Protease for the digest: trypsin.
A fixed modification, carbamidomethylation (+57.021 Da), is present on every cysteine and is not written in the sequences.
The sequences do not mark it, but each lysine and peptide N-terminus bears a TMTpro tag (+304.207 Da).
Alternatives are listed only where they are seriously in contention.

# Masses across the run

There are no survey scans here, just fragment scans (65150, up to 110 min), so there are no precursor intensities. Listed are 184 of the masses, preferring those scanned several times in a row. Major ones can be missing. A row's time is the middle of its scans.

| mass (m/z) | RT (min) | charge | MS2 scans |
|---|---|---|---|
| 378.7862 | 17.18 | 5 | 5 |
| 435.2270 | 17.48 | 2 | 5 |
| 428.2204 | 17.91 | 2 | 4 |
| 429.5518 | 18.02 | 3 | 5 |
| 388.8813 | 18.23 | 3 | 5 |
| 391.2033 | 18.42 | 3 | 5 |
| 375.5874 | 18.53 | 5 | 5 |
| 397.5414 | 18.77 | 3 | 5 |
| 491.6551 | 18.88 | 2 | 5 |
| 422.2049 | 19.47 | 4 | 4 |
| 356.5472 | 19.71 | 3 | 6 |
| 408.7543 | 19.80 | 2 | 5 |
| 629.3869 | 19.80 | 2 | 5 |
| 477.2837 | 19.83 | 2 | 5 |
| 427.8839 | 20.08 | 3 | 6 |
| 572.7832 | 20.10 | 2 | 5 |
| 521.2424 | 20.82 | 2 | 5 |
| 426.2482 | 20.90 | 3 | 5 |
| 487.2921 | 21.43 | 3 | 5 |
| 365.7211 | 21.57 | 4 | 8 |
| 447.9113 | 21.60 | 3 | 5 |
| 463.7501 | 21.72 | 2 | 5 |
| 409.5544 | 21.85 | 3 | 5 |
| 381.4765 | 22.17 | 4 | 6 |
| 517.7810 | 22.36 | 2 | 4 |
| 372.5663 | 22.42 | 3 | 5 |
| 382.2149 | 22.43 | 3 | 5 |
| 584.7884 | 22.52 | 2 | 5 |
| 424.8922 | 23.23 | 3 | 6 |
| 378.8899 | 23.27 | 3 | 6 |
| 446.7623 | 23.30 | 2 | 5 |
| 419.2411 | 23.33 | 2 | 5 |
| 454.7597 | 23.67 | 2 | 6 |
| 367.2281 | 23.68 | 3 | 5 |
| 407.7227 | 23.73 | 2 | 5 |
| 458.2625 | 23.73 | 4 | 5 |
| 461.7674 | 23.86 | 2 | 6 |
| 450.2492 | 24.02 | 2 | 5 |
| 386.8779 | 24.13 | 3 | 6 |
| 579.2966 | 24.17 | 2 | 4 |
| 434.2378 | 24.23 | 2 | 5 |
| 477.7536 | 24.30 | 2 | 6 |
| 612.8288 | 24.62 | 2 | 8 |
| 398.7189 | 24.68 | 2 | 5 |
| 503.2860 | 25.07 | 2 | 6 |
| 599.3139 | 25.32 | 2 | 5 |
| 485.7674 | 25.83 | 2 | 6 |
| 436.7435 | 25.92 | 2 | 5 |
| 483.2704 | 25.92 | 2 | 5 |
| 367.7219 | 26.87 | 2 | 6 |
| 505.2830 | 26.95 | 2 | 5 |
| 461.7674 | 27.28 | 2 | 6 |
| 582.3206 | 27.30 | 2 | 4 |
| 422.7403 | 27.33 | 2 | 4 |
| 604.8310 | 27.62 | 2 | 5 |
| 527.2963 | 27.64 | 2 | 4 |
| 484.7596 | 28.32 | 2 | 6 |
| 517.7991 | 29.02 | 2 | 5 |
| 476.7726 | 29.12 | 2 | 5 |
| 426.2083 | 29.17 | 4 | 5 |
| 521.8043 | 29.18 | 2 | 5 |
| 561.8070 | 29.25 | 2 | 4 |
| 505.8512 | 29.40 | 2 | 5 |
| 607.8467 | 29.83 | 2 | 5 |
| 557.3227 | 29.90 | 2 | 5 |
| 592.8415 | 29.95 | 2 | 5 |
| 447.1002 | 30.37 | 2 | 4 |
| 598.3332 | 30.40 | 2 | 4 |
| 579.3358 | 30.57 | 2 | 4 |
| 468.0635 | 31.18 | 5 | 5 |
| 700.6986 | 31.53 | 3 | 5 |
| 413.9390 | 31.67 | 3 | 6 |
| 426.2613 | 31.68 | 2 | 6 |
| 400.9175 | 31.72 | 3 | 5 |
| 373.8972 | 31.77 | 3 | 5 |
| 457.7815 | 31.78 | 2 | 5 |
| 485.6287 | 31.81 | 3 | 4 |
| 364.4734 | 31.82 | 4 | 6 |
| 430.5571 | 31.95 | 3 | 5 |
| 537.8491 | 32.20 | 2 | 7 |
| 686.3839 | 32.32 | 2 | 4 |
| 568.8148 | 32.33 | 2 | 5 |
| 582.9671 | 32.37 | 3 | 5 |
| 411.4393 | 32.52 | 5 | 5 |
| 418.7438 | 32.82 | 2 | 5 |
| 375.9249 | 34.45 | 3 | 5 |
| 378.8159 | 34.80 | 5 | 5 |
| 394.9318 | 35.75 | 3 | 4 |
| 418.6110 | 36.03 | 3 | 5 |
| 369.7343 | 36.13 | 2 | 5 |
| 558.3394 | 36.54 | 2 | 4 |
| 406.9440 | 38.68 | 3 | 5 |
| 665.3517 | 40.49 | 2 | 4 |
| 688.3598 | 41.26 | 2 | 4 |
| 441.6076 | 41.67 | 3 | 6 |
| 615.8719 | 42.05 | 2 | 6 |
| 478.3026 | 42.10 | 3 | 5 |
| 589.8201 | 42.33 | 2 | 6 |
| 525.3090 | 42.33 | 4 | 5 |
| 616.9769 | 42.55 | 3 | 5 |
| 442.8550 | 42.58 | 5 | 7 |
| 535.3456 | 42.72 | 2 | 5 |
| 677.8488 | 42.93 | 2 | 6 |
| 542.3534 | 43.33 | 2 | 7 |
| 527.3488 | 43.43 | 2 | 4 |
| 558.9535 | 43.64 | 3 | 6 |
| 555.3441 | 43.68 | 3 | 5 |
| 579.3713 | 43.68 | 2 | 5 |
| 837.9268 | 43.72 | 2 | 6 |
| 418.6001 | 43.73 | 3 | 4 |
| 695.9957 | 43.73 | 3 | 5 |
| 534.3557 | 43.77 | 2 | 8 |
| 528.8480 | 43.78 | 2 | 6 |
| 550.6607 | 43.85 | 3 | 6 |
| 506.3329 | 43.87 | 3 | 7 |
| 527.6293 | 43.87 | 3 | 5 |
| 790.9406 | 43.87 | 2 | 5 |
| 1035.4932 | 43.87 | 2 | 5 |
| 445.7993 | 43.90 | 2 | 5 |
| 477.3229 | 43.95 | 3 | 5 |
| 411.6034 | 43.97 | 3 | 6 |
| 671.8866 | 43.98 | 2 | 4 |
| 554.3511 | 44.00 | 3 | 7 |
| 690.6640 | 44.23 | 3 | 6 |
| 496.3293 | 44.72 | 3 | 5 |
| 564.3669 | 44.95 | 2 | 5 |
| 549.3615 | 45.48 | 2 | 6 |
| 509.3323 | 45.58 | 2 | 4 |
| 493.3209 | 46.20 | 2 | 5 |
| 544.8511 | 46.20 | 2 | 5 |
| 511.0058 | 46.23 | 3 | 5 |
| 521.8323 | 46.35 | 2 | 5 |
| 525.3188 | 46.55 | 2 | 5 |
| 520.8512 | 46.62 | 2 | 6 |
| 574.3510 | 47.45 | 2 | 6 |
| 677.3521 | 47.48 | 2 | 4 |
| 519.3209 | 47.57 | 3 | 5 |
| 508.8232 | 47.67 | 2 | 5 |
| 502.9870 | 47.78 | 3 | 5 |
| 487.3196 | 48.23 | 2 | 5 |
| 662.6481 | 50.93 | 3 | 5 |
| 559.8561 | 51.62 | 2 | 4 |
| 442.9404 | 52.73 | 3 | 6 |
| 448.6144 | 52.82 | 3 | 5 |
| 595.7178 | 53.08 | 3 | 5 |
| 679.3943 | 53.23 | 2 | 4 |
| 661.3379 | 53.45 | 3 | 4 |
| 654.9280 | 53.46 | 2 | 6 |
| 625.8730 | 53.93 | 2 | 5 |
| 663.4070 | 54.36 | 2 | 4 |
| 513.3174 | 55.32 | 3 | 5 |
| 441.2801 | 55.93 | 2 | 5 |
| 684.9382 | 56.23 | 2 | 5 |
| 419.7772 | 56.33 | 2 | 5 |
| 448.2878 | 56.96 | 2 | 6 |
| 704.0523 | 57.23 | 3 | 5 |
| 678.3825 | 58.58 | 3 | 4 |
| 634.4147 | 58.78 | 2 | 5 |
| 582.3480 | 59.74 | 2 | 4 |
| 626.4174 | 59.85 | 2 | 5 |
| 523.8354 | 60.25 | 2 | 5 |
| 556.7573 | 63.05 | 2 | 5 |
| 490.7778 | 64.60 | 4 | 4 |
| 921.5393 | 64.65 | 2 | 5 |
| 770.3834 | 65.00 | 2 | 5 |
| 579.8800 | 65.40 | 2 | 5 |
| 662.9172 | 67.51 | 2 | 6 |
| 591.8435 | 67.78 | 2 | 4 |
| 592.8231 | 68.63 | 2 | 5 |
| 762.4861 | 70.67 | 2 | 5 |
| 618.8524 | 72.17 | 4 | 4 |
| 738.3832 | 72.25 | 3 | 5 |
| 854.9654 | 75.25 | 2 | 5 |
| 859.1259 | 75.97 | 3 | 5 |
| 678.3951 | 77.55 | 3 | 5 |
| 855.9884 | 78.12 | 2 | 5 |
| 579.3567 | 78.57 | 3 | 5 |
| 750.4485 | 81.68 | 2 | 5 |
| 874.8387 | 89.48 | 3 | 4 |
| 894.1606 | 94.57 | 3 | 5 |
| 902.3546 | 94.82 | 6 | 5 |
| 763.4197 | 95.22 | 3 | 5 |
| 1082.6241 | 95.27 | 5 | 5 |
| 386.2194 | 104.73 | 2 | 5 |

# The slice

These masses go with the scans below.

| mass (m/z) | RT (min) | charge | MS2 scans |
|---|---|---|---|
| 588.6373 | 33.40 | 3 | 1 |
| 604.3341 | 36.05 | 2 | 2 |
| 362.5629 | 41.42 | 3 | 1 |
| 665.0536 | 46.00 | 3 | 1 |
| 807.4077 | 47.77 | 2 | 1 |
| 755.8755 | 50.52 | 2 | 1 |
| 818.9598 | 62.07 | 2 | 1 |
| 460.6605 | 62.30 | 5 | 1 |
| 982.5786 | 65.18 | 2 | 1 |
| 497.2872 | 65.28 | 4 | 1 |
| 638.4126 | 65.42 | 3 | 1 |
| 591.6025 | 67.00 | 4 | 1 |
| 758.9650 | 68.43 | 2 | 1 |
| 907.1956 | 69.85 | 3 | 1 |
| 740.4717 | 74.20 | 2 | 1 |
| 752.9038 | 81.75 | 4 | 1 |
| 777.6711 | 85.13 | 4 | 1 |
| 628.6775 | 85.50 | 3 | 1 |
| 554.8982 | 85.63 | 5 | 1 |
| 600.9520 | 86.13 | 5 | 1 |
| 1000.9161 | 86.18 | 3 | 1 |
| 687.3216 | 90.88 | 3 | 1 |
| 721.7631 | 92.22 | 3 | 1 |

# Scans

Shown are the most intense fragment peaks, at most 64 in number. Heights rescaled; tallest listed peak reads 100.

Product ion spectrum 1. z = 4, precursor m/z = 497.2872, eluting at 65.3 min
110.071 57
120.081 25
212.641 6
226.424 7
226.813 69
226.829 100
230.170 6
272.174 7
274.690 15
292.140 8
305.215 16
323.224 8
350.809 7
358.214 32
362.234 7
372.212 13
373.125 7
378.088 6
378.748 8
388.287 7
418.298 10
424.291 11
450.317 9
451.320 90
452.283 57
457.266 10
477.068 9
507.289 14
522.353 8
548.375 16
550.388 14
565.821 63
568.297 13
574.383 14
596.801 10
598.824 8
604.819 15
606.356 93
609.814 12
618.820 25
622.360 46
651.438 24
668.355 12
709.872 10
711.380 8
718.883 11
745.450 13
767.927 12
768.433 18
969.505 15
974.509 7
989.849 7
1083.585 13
Ranking:
1. FPGHLGAETVTVK with a sodium ion in place of a proton (+21.982 Da) (unlocalised), probability 90%
Ion assignments: {"110.071": "imm H", "120.081": "imm F", "292.140": "int(PGH)", "305.215": "whole tag", "372.212": "b4++", "424.291": "a1", "451.320": "y1", "452.283": "b1", "457.266": "b6++", "550.388": "y2", "565.821": "y8++", "568.297": "b8++", "606.356": "b3", "609.814": "b9-H2O++", "618.820": "b9++", "622.360": "y9++", "651.438": "y3", "668.355": "b10++", "709.872": "b11-H2O++", "718.883": "b11++", "767.927": "y12++", "768.433": "y12++ isotope"}

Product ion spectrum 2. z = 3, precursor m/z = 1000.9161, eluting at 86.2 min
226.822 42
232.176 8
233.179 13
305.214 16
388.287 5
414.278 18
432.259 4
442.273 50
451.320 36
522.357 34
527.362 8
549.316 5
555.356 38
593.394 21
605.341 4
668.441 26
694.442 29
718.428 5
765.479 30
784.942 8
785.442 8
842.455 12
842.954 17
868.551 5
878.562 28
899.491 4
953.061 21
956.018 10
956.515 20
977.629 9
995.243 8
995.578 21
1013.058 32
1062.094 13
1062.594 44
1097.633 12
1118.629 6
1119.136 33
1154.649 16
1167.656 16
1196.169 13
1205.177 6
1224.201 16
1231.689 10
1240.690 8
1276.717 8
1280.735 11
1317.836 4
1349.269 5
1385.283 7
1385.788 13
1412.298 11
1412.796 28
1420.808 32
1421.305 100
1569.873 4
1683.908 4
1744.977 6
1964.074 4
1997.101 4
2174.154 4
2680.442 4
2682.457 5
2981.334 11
Ranking:
1. HIISINDLSRDDLNLVLATAAK, probability 99%
Ion assignments: {"305.214": "whole tag", "414.278": "a1", "442.273": "b1", "451.320": "y1", "522.357": "y2", "527.362": "a2", "549.316": "b7++", "555.356": "b2", "593.394": "y3", "668.441": "b3", "694.442": "y4", "718.428": "b10-H2O++", "765.479": "y5", "784.942": "b11++", "785.442": "b11++ isotope", "842.455": "b12++", "842.954": "b12++ isotope", "868.551": "b5", "878.562": "y6", "956.018": "b14++", "956.515": "b14++ isotope", "977.629": "y7", "995.243": "prec-NH3+++", "995.578": "prec-NH3+++ isotope", "1062.094": "b16++", "1097.633": "b7", "1118.629": "b17++", "1196.169": "b19-NH3++", "1231.689": "b20-NH3++", "1317.836": "y10", "1683.908": "b12"}

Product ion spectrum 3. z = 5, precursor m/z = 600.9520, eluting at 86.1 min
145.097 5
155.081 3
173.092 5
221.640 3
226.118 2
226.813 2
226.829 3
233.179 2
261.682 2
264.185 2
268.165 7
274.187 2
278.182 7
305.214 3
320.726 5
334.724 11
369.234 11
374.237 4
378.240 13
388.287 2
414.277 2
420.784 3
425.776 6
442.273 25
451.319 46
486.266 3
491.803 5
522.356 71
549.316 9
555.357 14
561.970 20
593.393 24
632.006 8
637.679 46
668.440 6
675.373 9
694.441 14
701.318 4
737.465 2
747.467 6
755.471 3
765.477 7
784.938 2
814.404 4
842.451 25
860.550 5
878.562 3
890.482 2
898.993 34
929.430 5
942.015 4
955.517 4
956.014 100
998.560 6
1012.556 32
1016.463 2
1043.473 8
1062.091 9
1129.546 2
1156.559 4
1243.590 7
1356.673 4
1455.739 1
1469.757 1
The same neutral mass as scan 2, in a different charge state and at about the same time. The peaks in common include that scan's b14++, b16++, y1, y2, y3, y4, y5 and y6.
Ranking:
1. HIISINDLSRDDLNLVLATAAK, probability 99%
Ion assignments: {"145.097": "int(AT-CO)", "155.081": "int(AT-H2O)", "173.092": "int(AT)", "221.640": "b1++", "261.682": "y2++", "278.182": "b2++", "305.214": "whole tag", "334.724": "b3++", "369.234": "b4-H2O++", "374.237": "y5-H2O++", "378.240": "b4++", "414.277": "a1", "425.776": "b5-H2O++", "442.273": "b1", "451.319": "y1", "491.803": "b6++", "522.356": "y2", "549.316": "b7++", "555.357": "b2", "561.970": "b12+++", "593.393": "y3", "637.679": "b14+++", "668.440": "b3", "675.373": "b15+++", "694.441": "y4", "737.465": "b4-H2O", "747.467": "y5-H2O", "755.471": "b4", "765.477": "y5", "784.938": "b11++", "842.451": "b12++", "860.550": "y6-H2O", "878.562": "y6", "890.482": "b13-NH3++", "898.993": "b13++", "956.014": "b14++", "1012.556": "b15++", "1062.091": "b16++"}

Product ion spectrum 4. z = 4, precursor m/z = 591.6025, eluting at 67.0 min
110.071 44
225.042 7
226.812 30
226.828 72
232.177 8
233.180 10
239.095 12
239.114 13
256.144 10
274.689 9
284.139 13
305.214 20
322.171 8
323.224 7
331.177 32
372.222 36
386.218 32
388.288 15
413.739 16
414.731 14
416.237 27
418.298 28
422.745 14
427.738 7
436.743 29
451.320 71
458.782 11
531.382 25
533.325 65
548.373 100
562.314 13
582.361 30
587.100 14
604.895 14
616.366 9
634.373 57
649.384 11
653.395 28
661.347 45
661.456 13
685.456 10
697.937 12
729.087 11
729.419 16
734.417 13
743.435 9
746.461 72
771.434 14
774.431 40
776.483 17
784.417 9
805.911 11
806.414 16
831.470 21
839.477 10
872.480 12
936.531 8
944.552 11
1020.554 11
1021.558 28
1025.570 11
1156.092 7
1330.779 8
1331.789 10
Ranking:
1. IDTHTPWKDLPK, probability 99%
Ion assignments: {"110.071": "imm H", "239.114": "int(TH)", "256.144": "int(PW-CO)", "274.689": "y2++", "284.139": "int(PW)", "305.214": "whole tag", "386.218": "b4++", "418.298": "b1", "427.738": "b5-H2O++", "436.743": "b5++", "451.320": "y1", "533.325": "b2", "548.373": "y2", "587.100": "prec-H2O++++", "604.895": "y5++", "616.366": "b3-H2O", "634.373": "b3", "661.456": "y3", "697.937": "y6++", "734.417": "int(WKD)", "743.435": "a4", "746.461": "y7++", "771.434": "b4", "776.483": "y4", "831.470": "int(PWKD)", "872.480": "b5", "944.552": "int(PWKDL)"}

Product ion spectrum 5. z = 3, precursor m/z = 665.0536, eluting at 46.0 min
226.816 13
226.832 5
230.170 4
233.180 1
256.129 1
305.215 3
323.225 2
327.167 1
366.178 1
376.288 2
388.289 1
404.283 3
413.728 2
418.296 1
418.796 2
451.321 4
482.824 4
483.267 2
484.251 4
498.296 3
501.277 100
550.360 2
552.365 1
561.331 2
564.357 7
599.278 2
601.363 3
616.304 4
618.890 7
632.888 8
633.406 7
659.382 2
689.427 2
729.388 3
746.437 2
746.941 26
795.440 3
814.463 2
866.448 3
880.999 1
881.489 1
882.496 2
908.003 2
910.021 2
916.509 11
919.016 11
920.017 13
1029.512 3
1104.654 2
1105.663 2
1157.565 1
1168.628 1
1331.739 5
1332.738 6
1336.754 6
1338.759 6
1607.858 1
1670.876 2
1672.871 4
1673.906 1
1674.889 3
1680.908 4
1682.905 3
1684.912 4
Ranking:
1. VKQYHIDPSAAR, probability 99%
Ion assignments: {"256.129": "int(PSA)", "305.215": "whole tag", "327.167": "int(PSAA)", "366.178": "int(HID)", "376.288": "a1", "404.283": "b1", "418.796": "b2++", "482.824": "b3++", "483.267": "y5-H2O", "484.251": "y5-NH3", "501.277": "y5", "564.357": "b4++", "599.278": "y6-NH3", "616.304": "y6", "632.888": "b5++", "659.382": "prec-NH3+++", "689.427": "b6++", "729.388": "y7", "746.941": "b7++", "795.440": "y11++", "866.448": "y8", "910.021": "b11++", "1029.512": "y9", "1157.565": "y10"}

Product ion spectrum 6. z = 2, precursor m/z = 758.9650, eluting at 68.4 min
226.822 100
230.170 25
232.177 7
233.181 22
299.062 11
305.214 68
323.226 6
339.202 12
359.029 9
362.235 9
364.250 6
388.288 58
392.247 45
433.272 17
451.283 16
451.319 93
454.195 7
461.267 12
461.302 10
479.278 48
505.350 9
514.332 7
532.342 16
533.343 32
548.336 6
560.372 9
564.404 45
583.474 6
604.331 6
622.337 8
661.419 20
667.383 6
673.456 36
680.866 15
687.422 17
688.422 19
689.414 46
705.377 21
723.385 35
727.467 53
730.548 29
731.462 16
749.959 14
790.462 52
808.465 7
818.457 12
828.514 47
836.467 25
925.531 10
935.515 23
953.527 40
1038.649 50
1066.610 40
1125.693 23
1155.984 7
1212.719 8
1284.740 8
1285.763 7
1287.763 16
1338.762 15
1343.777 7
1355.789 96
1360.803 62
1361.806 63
Ranking:
1. SSPITYLK, probability 99%
Ion assignments: {"305.214": "whole tag", "364.250": "a1", "392.247": "b1", "451.283": "a2", "451.319": "y1", "461.267": "b2-H2O", "479.278": "b2", "548.336": "a3", "564.404": "y2", "661.419": "a4", "689.414": "b4", "727.467": "y3", "749.959": "prec-H2O++", "790.462": "b5", "828.514": "y4", "925.531": "a6", "935.515": "b6-H2O", "953.527": "b6", "1038.649": "y6", "1066.610": "b7", "1125.693": "y7"}

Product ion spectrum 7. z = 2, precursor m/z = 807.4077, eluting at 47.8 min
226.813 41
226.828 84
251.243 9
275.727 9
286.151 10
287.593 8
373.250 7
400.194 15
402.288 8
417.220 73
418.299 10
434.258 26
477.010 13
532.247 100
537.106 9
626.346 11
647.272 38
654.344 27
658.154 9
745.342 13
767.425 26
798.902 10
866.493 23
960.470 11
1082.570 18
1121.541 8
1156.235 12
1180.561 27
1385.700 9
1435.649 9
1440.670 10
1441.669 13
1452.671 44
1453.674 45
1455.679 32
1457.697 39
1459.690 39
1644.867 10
Ranking:
1. EGYLVTN(+0.98)DNQR, probability 99%
Ion assignments: {"286.151": "y2-NH3", "400.194": "y3-NH3", "417.220": "y3", "434.258": "b1", "532.247": "y4", "626.346": "a3", "647.272": "y5", "654.344": "b3", "767.425": "b4", "798.902": "prec-NH3++", "866.493": "b5", "960.470": "y8", "1082.570": "b7", "1180.561": "y10"}

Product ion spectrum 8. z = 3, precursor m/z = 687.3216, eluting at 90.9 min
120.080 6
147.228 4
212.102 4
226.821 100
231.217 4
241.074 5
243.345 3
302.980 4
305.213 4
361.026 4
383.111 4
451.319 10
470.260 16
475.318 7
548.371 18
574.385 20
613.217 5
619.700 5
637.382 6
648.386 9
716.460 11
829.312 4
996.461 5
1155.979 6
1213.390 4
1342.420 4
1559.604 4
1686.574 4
Ranking: unassigned

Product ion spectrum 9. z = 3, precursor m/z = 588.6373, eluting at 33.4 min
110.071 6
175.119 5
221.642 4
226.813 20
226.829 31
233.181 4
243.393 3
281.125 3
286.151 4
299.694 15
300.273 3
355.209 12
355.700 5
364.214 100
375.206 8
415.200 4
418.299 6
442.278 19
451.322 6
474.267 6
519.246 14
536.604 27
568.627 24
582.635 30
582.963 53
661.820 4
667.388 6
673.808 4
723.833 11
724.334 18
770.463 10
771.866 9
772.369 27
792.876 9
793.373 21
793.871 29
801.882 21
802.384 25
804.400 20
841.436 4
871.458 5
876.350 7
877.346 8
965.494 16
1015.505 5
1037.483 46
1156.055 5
Ranking:
1. IHSEEDERPIGR with a sodium ion in place of a proton (+21.982 Da) (unlocalised), probability 40%
Ion assignments: {"110.071": "imm H", "175.119": "y1", "221.642": "y4++", "286.151": "int(ER)", "299.694": "y5++", "355.209": "y6-H2O++", "355.700": "y6-NH3++", "364.214": "y6++", "418.299": "b1", "442.278": "y4", "519.246": "b6++", "582.635": "prec-H2O+++", "582.963": "prec-NH3+++", "661.820": "b8++", "673.808": "y11++", "1037.483": "b6"}

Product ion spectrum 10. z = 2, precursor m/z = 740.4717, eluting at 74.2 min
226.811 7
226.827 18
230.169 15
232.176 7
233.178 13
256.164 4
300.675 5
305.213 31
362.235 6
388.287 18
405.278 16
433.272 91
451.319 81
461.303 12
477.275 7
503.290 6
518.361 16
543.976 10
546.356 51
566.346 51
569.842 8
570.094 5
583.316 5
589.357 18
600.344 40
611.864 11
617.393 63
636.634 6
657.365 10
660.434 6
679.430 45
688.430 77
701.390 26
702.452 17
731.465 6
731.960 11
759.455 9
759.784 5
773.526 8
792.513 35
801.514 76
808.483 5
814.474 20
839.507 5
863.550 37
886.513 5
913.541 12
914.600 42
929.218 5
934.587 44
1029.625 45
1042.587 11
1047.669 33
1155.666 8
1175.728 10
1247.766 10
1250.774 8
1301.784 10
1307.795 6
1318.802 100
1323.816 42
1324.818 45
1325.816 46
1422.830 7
Ranking:
1. QIAALIDK, probability 99%
Ion assignments: {"256.164": "int(IAA)", "305.213": "whole tag", "405.278": "a1", "433.272": "b1", "451.319": "y1", "518.361": "a2", "546.356": "b2", "566.346": "y2", "617.393": "b3", "660.434": "a4", "679.430": "y3", "688.430": "b4", "731.465": "prec-H2O++", "731.960": "prec-NH3++", "792.513": "y4", "801.514": "b5", "863.550": "y5", "914.600": "b6", "934.587": "y6", "1029.625": "b7", "1047.669": "y7"}

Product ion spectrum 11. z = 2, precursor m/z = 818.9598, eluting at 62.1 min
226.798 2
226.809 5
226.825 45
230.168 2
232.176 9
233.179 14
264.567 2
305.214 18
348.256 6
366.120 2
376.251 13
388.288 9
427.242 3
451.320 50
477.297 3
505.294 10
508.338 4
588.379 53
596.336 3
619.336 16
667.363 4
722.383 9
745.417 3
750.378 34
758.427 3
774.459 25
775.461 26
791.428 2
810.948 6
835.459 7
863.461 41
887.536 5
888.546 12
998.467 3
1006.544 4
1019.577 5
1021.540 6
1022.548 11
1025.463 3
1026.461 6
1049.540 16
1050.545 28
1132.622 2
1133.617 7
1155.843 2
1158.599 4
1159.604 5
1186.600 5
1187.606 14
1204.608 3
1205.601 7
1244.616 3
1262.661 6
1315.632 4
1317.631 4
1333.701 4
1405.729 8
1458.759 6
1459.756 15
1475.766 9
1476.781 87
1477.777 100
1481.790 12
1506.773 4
Ranking:
1. AENMLWHK, probability 99%
Ion assignments: {"305.214": "whole tag", "348.256": "a1", "376.251": "b1", "451.320": "y1", "477.297": "a2", "505.294": "b2", "588.379": "y2", "619.336": "b3", "722.383": "a4", "750.378": "b4", "774.459": "y3", "863.461": "b5", "887.536": "y4", "1021.540": "a6", "1049.540": "b6", "1132.622": "y6", "1158.599": "a7", "1159.604": "a7 isotope", "1186.600": "b7"}

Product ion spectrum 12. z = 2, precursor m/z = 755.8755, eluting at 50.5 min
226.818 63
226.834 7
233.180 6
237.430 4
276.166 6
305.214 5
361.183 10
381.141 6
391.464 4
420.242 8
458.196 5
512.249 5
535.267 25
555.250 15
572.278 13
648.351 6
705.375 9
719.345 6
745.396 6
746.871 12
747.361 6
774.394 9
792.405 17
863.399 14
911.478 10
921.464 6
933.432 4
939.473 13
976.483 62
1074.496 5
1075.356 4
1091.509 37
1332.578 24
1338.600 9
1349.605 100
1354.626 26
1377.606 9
Ranking:
1. DDIGSFPNGER, probability 99%
Ion assignments: {"305.214": "whole tag", "361.183": "y3", "420.242": "b1", "458.196": "y4-NH3", "535.267": "b2", "555.250": "y5-NH3", "572.278": "y5", "648.351": "b3", "705.375": "b4", "719.345": "y6", "746.871": "prec-H2O++", "747.361": "prec-NH3++", "774.394": "b5-H2O", "792.405": "b5", "863.399": "y8", "911.478": "a6", "921.464": "b6-H2O", "939.473": "b6", "976.483": "y9", "1091.509": "y10"}

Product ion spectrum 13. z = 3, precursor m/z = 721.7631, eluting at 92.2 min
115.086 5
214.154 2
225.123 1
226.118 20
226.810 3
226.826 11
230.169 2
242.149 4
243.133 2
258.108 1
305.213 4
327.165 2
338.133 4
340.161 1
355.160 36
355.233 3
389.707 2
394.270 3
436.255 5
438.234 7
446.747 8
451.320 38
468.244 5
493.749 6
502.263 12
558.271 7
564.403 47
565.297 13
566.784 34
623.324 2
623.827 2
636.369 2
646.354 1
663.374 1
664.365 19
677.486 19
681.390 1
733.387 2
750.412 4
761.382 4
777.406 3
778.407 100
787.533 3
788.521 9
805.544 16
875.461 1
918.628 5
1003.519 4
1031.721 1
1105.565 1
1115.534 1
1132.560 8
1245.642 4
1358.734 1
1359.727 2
Ranking:
1. MEVNPQELIQILK, probability 99%
Ion assignments: {"214.154": "int(IQ-CO)", "225.123": "int(EL-H2O)", "226.118": "int(PQ)", "242.149": "int(IQ)", "243.133": "int(EL)", "258.108": "int(QE)", "305.213": "whole tag", "340.161": "int(NPQ)", "355.160": "int(PQE)", "355.233": "int(LIQ)", "436.255": "b1", "451.320": "y1", "468.244": "int(PQEL)", "564.403": "y2", "565.297": "b2", "636.369": "a3", "646.354": "b3-H2O", "664.365": "b3", "677.486": "y3", "750.412": "a4", "761.382": "b4-NH3", "778.407": "b4", "787.533": "y4-H2O", "788.521": "y4-NH3", "805.544": "y4", "875.461": "b5", "918.628": "y5", "1003.519": "b6", "1031.721": "y6", "1115.534": "b7-NH3", "1132.560": "b7", "1245.642": "b8", "1358.734": "b9", "1359.727": "b9 isotope"}

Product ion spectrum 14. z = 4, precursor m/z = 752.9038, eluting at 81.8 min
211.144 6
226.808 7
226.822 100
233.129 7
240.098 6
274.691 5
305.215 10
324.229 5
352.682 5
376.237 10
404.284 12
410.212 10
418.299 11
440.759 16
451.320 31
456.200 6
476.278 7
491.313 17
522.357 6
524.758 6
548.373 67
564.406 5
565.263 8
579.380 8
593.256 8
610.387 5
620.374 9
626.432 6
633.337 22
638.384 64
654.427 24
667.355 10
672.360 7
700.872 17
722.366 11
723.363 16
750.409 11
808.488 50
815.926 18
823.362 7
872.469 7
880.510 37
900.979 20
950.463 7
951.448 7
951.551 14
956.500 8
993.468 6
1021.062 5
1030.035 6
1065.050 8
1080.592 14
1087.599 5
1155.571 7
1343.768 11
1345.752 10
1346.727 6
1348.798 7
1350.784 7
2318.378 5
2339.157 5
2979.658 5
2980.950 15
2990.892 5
Ranking:
1. VSFIEAEQGLMVGHNFHPYPK, probability 99%
Ion assignments: {"274.691": "y2++", "305.215": "whole tag", "404.284": "b1", "451.320": "y1", "456.200": "int(GHNF)", "491.313": "b2", "548.373": "y2", "610.387": "a3", "620.374": "b3-H2O", "638.384": "b3", "672.360": "y8++", "700.872": "y9++", "750.409": "y10++", "808.488": "y4", "815.926": "y11++", "872.469": "y12++", "880.510": "b5", "900.979": "y13++", "951.551": "b6", "956.500": "y14-NH3++", "1065.050": "y16++", "1080.592": "b7"}

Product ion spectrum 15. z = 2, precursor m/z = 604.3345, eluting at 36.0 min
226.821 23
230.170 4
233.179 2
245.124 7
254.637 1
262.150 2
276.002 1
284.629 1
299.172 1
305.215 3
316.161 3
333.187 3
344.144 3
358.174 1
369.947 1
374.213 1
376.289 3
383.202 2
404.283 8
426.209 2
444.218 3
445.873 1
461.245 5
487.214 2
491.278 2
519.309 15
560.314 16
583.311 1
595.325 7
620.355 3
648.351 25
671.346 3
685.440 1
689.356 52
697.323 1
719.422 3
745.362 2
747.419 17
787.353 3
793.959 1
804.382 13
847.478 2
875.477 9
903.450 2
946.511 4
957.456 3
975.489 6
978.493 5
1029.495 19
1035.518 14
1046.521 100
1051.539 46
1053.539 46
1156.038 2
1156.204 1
Ranking:
1. VDEVQASR, probability 99%
Ion assignments: {"245.124": "y2-NH3", "262.150": "y2", "299.172": "int(VQA)", "305.215": "whole tag", "316.161": "y3-NH3", "333.187": "y3", "344.144": "int(DEV)", "376.289": "a1", "404.283": "b1", "444.218": "y4-NH3", "461.245": "y4", "519.309": "b2", "560.314": "y5", "595.325": "prec-H2O++", "620.355": "a3", "648.351": "b3", "671.346": "y6-H2O", "689.356": "y6", "719.422": "a4", "747.419": "b4", "787.353": "y7-NH3", "804.382": "y7", "847.478": "a5", "875.477": "b5", "946.511": "b6"}

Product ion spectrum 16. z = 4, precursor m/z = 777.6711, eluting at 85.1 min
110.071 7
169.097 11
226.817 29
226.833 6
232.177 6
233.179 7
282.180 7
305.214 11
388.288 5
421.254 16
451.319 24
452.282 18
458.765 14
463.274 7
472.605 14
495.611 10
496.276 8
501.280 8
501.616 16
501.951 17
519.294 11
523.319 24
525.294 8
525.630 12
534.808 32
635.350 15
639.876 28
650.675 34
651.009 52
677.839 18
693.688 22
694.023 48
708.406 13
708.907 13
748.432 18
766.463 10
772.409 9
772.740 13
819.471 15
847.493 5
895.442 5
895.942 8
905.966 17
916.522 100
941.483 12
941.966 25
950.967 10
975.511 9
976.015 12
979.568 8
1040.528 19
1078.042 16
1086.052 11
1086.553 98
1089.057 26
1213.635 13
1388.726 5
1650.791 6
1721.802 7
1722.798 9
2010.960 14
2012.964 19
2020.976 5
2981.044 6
Ranking:
1. NCGKPLHSAFNDEIPAIVDVFR, probability 99%
Ion assignments: {"110.071": "imm H", "282.180": "int(IPA)", "305.214": "whole tag", "421.254": "y3", "458.765": "y8++", "472.605": "b7+++", "496.276": "int(PAIVD)", "501.616": "b8+++", "501.951": "b8+++ isotope", "525.294": "b9+++", "525.630": "b9+++ isotope", "534.808": "b4++", "635.350": "y5", "639.876": "b6++", "650.675": "b12+++", "651.009": "b12+++ isotope", "693.688": "b13+++", "694.023": "b13+++ isotope", "708.406": "b7++", "708.907": "b7++ isotope", "748.432": "y6", "819.471": "y7", "916.522": "y8", "975.511": "b12++", "976.015": "b12++ isotope"}

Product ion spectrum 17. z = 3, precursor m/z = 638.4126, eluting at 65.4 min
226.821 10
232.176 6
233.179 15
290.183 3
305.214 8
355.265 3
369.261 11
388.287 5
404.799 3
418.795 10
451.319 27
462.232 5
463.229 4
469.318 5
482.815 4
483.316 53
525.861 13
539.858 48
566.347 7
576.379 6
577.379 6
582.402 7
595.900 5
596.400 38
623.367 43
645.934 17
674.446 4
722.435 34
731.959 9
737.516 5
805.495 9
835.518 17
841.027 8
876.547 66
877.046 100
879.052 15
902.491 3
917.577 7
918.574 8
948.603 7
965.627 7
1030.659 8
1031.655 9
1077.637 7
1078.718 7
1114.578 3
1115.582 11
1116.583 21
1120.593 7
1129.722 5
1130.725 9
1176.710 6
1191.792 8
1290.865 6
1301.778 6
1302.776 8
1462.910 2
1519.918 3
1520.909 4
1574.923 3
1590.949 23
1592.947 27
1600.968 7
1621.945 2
Ranking:
1. KVEIIVGDK, probability 99%
Ion assignments: {"305.214": "whole tag", "369.261": "b1++", "418.795": "b2++", "451.319": "y1", "483.316": "b3++", "539.858": "b4++", "566.347": "y2", "596.400": "b5++", "623.367": "y3", "645.934": "b6++", "674.446": "b7++", "722.435": "y4", "731.959": "b8++", "737.516": "b1", "835.518": "y5", "948.603": "y6", "965.627": "b3", "1077.637": "y7", "1078.718": "b4", "1176.710": "y8", "1191.792": "b5", "1290.865": "b6", "1462.910": "b8"}

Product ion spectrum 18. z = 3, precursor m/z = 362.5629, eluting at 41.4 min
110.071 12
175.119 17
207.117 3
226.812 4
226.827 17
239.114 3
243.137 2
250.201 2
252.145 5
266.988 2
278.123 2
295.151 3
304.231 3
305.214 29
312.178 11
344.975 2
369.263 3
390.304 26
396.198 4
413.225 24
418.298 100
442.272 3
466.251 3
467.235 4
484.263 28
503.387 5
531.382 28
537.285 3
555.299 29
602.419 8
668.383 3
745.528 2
Ranking:
1. LIAATHR, probability 99%
Ion assignments: {"110.071": "imm H", "175.119": "y1", "207.117": "y3++", "239.114": "int(TH)", "295.151": "y2-NH3", "305.214": "whole tag", "312.178": "y2", "390.304": "a1", "396.198": "y3-NH3", "413.225": "y3", "418.298": "b1", "466.251": "y4-H2O", "467.235": "y4-NH3", "484.263": "y4", "503.387": "a2", "531.382": "b2", "537.285": "y5-H2O", "555.299": "y5", "602.419": "b3", "668.383": "y6"}

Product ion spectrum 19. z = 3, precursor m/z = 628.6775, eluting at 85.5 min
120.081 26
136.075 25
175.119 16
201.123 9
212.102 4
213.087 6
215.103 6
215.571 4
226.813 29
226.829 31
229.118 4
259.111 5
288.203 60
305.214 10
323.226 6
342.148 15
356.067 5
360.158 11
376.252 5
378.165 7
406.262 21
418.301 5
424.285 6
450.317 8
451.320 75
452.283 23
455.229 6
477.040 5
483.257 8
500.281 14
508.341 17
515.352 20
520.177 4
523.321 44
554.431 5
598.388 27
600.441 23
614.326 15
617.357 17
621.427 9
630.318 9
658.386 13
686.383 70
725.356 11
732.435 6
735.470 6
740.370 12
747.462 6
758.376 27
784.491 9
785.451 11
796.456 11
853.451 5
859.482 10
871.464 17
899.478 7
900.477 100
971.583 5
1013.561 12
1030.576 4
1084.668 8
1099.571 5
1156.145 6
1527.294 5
Ranking: unidentified

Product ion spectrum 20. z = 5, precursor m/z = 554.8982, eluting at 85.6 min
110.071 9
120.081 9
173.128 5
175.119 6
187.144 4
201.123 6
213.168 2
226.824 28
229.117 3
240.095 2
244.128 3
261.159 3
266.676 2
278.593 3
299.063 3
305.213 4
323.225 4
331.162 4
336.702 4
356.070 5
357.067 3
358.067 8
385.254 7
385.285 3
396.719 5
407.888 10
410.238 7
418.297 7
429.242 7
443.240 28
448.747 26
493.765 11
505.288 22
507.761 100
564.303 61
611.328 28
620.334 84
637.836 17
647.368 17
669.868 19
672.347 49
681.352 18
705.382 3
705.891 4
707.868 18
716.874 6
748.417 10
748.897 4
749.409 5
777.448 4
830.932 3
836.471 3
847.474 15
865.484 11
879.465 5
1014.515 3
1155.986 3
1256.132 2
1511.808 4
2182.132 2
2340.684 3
Ranking:
1. VQDTHELFSAVETLSHMRPLR, probability 99%
Ion assignments: {"110.071": "imm H", "120.081": "imm F", "173.128": "int(LS-CO)", "175.119": "y1", "201.123": "int(LS)", "229.117": "int(VE)", "261.159": "int(LF)", "305.213": "whole tag", "336.702": "y5++", "385.254": "y3", "396.719": "y6-NH3++", "443.240": "b5++", "448.747": "y7++", "505.288": "y8++", "507.761": "b6++", "564.303": "b7++", "611.328": "y10-H2O++", "620.334": "y10++", "637.836": "b8++", "647.368": "b3", "669.868": "y11++", "672.347": "b9-H2O++", "681.352": "b9++", "705.382": "y12++", "707.868": "b10-H2O++", "716.874": "b10++", "748.417": "b4", "748.897": "y13++", "830.932": "b12++", "879.465": "y7-NH3", "1014.515": "b6"}

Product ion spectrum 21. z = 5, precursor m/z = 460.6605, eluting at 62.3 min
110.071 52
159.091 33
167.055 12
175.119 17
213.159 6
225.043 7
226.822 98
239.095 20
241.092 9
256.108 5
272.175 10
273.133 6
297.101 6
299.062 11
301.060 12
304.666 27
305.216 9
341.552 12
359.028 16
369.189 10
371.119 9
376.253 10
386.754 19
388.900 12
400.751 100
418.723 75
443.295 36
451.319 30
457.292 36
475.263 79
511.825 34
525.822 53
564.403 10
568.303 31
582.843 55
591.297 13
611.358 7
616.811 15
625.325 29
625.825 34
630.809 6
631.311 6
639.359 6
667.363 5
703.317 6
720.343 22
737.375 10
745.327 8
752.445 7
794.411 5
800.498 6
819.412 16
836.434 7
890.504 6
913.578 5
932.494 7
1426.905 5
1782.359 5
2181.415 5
Ranking:
1. LRPEIHNWIVENYRR, probability 99%
Ion assignments: {"110.071": "imm H", "159.091": "imm W", "175.119": "y1", "213.159": "int(IV)", "304.666": "y4++", "305.216": "whole tag", "369.189": "y5++", "388.900": "b7+++", "400.751": "b4++", "418.723": "y6++", "457.292": "b5++", "475.263": "y7++", "525.822": "b6++", "568.303": "y8++", "582.843": "b7++", "591.297": "y4-NH3", "616.811": "y9-NH3++", "625.325": "y9++", "625.825": "y9++ isotope", "667.363": "b8-NH3++", "720.343": "y5-NH3", "737.375": "y5", "800.498": "b4", "819.412": "y6-NH3", "836.434": "y6", "913.578": "b5", "932.494": "y7-NH3"}

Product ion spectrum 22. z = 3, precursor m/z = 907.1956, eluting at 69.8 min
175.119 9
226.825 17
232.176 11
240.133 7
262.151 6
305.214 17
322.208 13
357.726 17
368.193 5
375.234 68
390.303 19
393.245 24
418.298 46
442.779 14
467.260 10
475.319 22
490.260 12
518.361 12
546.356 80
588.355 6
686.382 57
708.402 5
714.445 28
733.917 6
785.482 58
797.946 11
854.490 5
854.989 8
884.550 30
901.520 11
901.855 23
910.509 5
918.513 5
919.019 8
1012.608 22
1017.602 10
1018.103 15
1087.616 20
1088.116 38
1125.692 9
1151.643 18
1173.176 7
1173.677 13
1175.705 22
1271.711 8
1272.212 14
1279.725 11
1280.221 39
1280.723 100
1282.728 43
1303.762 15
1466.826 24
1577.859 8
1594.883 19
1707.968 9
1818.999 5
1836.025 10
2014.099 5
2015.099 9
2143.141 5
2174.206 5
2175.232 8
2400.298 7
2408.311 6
Ranking:
1. IGAPAAVQIQYQGKPVDLSR, probability 99%
Ion assignments: {"175.119": "y1", "240.133": "int(APA)", "262.151": "y2", "305.214": "whole tag", "375.234": "y3", "390.303": "a1", "418.298": "b1", "467.260": "int(PAAVQ)", "475.319": "b2", "490.260": "y4", "518.361": "a3", "546.356": "b3", "588.355": "y8++", "686.382": "y6", "714.445": "b5", "733.917": "y10++", "785.482": "b6", "797.946": "y11++", "854.490": "y12++", "854.989": "y12++ isotope", "884.550": "b7", "901.520": "prec-NH3+++", "901.855": "prec-NH3+++ isotope", "918.513": "y13++", "919.019": "y13++ isotope", "1012.608": "b8", "1017.602": "b14++", "1018.103": "b14++ isotope", "1087.616": "y17++", "1088.116": "y17++ isotope", "1125.692": "b9", "1151.643": "y19++", "1173.176": "b17++", "1173.677": "b17++ isotope", "1175.705": "y8", "1303.762": "y9", "1466.826": "y10", "1577.859": "y11-NH3", "1594.883": "y11", "1707.968": "y12", "1818.999": "y13-NH3", "1836.025": "y13", "2174.206": "y17"}

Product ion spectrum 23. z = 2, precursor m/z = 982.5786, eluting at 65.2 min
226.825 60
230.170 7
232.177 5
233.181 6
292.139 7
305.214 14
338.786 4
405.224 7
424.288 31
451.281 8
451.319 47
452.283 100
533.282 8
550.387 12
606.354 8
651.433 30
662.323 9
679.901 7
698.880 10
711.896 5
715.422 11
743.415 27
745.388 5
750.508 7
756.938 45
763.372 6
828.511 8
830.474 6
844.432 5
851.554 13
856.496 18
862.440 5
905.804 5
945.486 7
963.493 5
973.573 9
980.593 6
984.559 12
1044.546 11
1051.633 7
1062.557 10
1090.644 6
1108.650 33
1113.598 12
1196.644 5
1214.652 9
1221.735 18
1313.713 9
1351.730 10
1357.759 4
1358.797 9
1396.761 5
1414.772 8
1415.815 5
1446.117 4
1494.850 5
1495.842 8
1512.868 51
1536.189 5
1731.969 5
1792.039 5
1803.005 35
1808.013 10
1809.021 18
Relative to scan 1, this peptide measures about 21.98 Da lighter. The peaks in common include scan 1's b1, b3, y1, y2 and y3. Shifted by that mass, divided by the ion's charge: that scan's y12++ to 756.938.
Ranking:
1. FPGHLGAETVTVK, probability 99%
Ion assignments: {"292.139": "int(PGH)", "305.214": "whole tag", "405.224": "int(PGHL)", "424.288": "a1", "451.319": "y1", "452.283": "b1", "533.282": "int(PGHLGA)", "550.387": "y2", "606.354": "b3", "651.433": "y3", "679.901": "y10++", "698.880": "b11-H2O++", "715.422": "a4", "743.415": "b4", "750.508": "y4", "756.938": "y12++", "851.554": "y5", "856.496": "b5", "973.573": "prec-H2O++", "980.593": "y6", "984.559": "b7", "1051.633": "y7", "1090.644": "y8-H2O", "1108.650": "y8", "1113.598": "b8", "1196.644": "b9-H2O", "1214.652": "b9", "1221.735": "y9", "1313.713": "b10", "1358.797": "y10", "1396.761": "b11-H2O", "1414.772": "b11", "1415.815": "y11", "1494.850": "y12-H2O", "1495.842": "y12-H2O isotope", "1512.868": "y12"}

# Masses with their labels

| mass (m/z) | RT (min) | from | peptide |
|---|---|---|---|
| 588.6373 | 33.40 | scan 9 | IHSEEDERPIGR plus a sodium ion in place of a proton (+21.982 Da), site not determined (only a guess) |
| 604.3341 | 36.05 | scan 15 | VDEVQASR |
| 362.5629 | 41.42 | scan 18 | LIAATHR |
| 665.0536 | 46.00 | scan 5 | VKQYHIDPSAAR |
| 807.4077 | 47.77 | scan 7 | EGYLVTN(+0.98)DNQR |
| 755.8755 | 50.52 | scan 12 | DDIGSFPNGER |
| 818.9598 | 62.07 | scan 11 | AENMLWHK |
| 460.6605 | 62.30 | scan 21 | LRPEIHNWIVENYRR |
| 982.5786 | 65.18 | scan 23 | FPGHLGAETVTVK |
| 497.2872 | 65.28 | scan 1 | FPGHLGAETVTVK with a sodium ion in place of a proton (+21.982 Da) (unlocalised) |
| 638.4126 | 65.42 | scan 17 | KVEIIVGDK |
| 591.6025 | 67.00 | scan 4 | IDTHTPWKDLPK |
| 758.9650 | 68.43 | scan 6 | SSPITYLK |
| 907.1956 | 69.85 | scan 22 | IGAPAAVQIQYQGKPVDLSR |
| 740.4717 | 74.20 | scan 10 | QIAALIDK |
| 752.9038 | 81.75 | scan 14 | VSFIEAEQGLMVGHNFHPYPK |
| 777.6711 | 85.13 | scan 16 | NCGKPLHSAFNDEIPAIVDVFR |
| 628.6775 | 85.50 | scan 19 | unassigned |
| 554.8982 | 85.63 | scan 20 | VQDTHELFSAVETLSHMRPLR |
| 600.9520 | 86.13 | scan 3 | HIISINDLSRDDLNLVLATAAK |
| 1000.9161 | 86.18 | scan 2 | HIISINDLSRDDLNLVLATAAK |
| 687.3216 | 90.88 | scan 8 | unassigned |
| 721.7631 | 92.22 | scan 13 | MEVNPQELIQILK |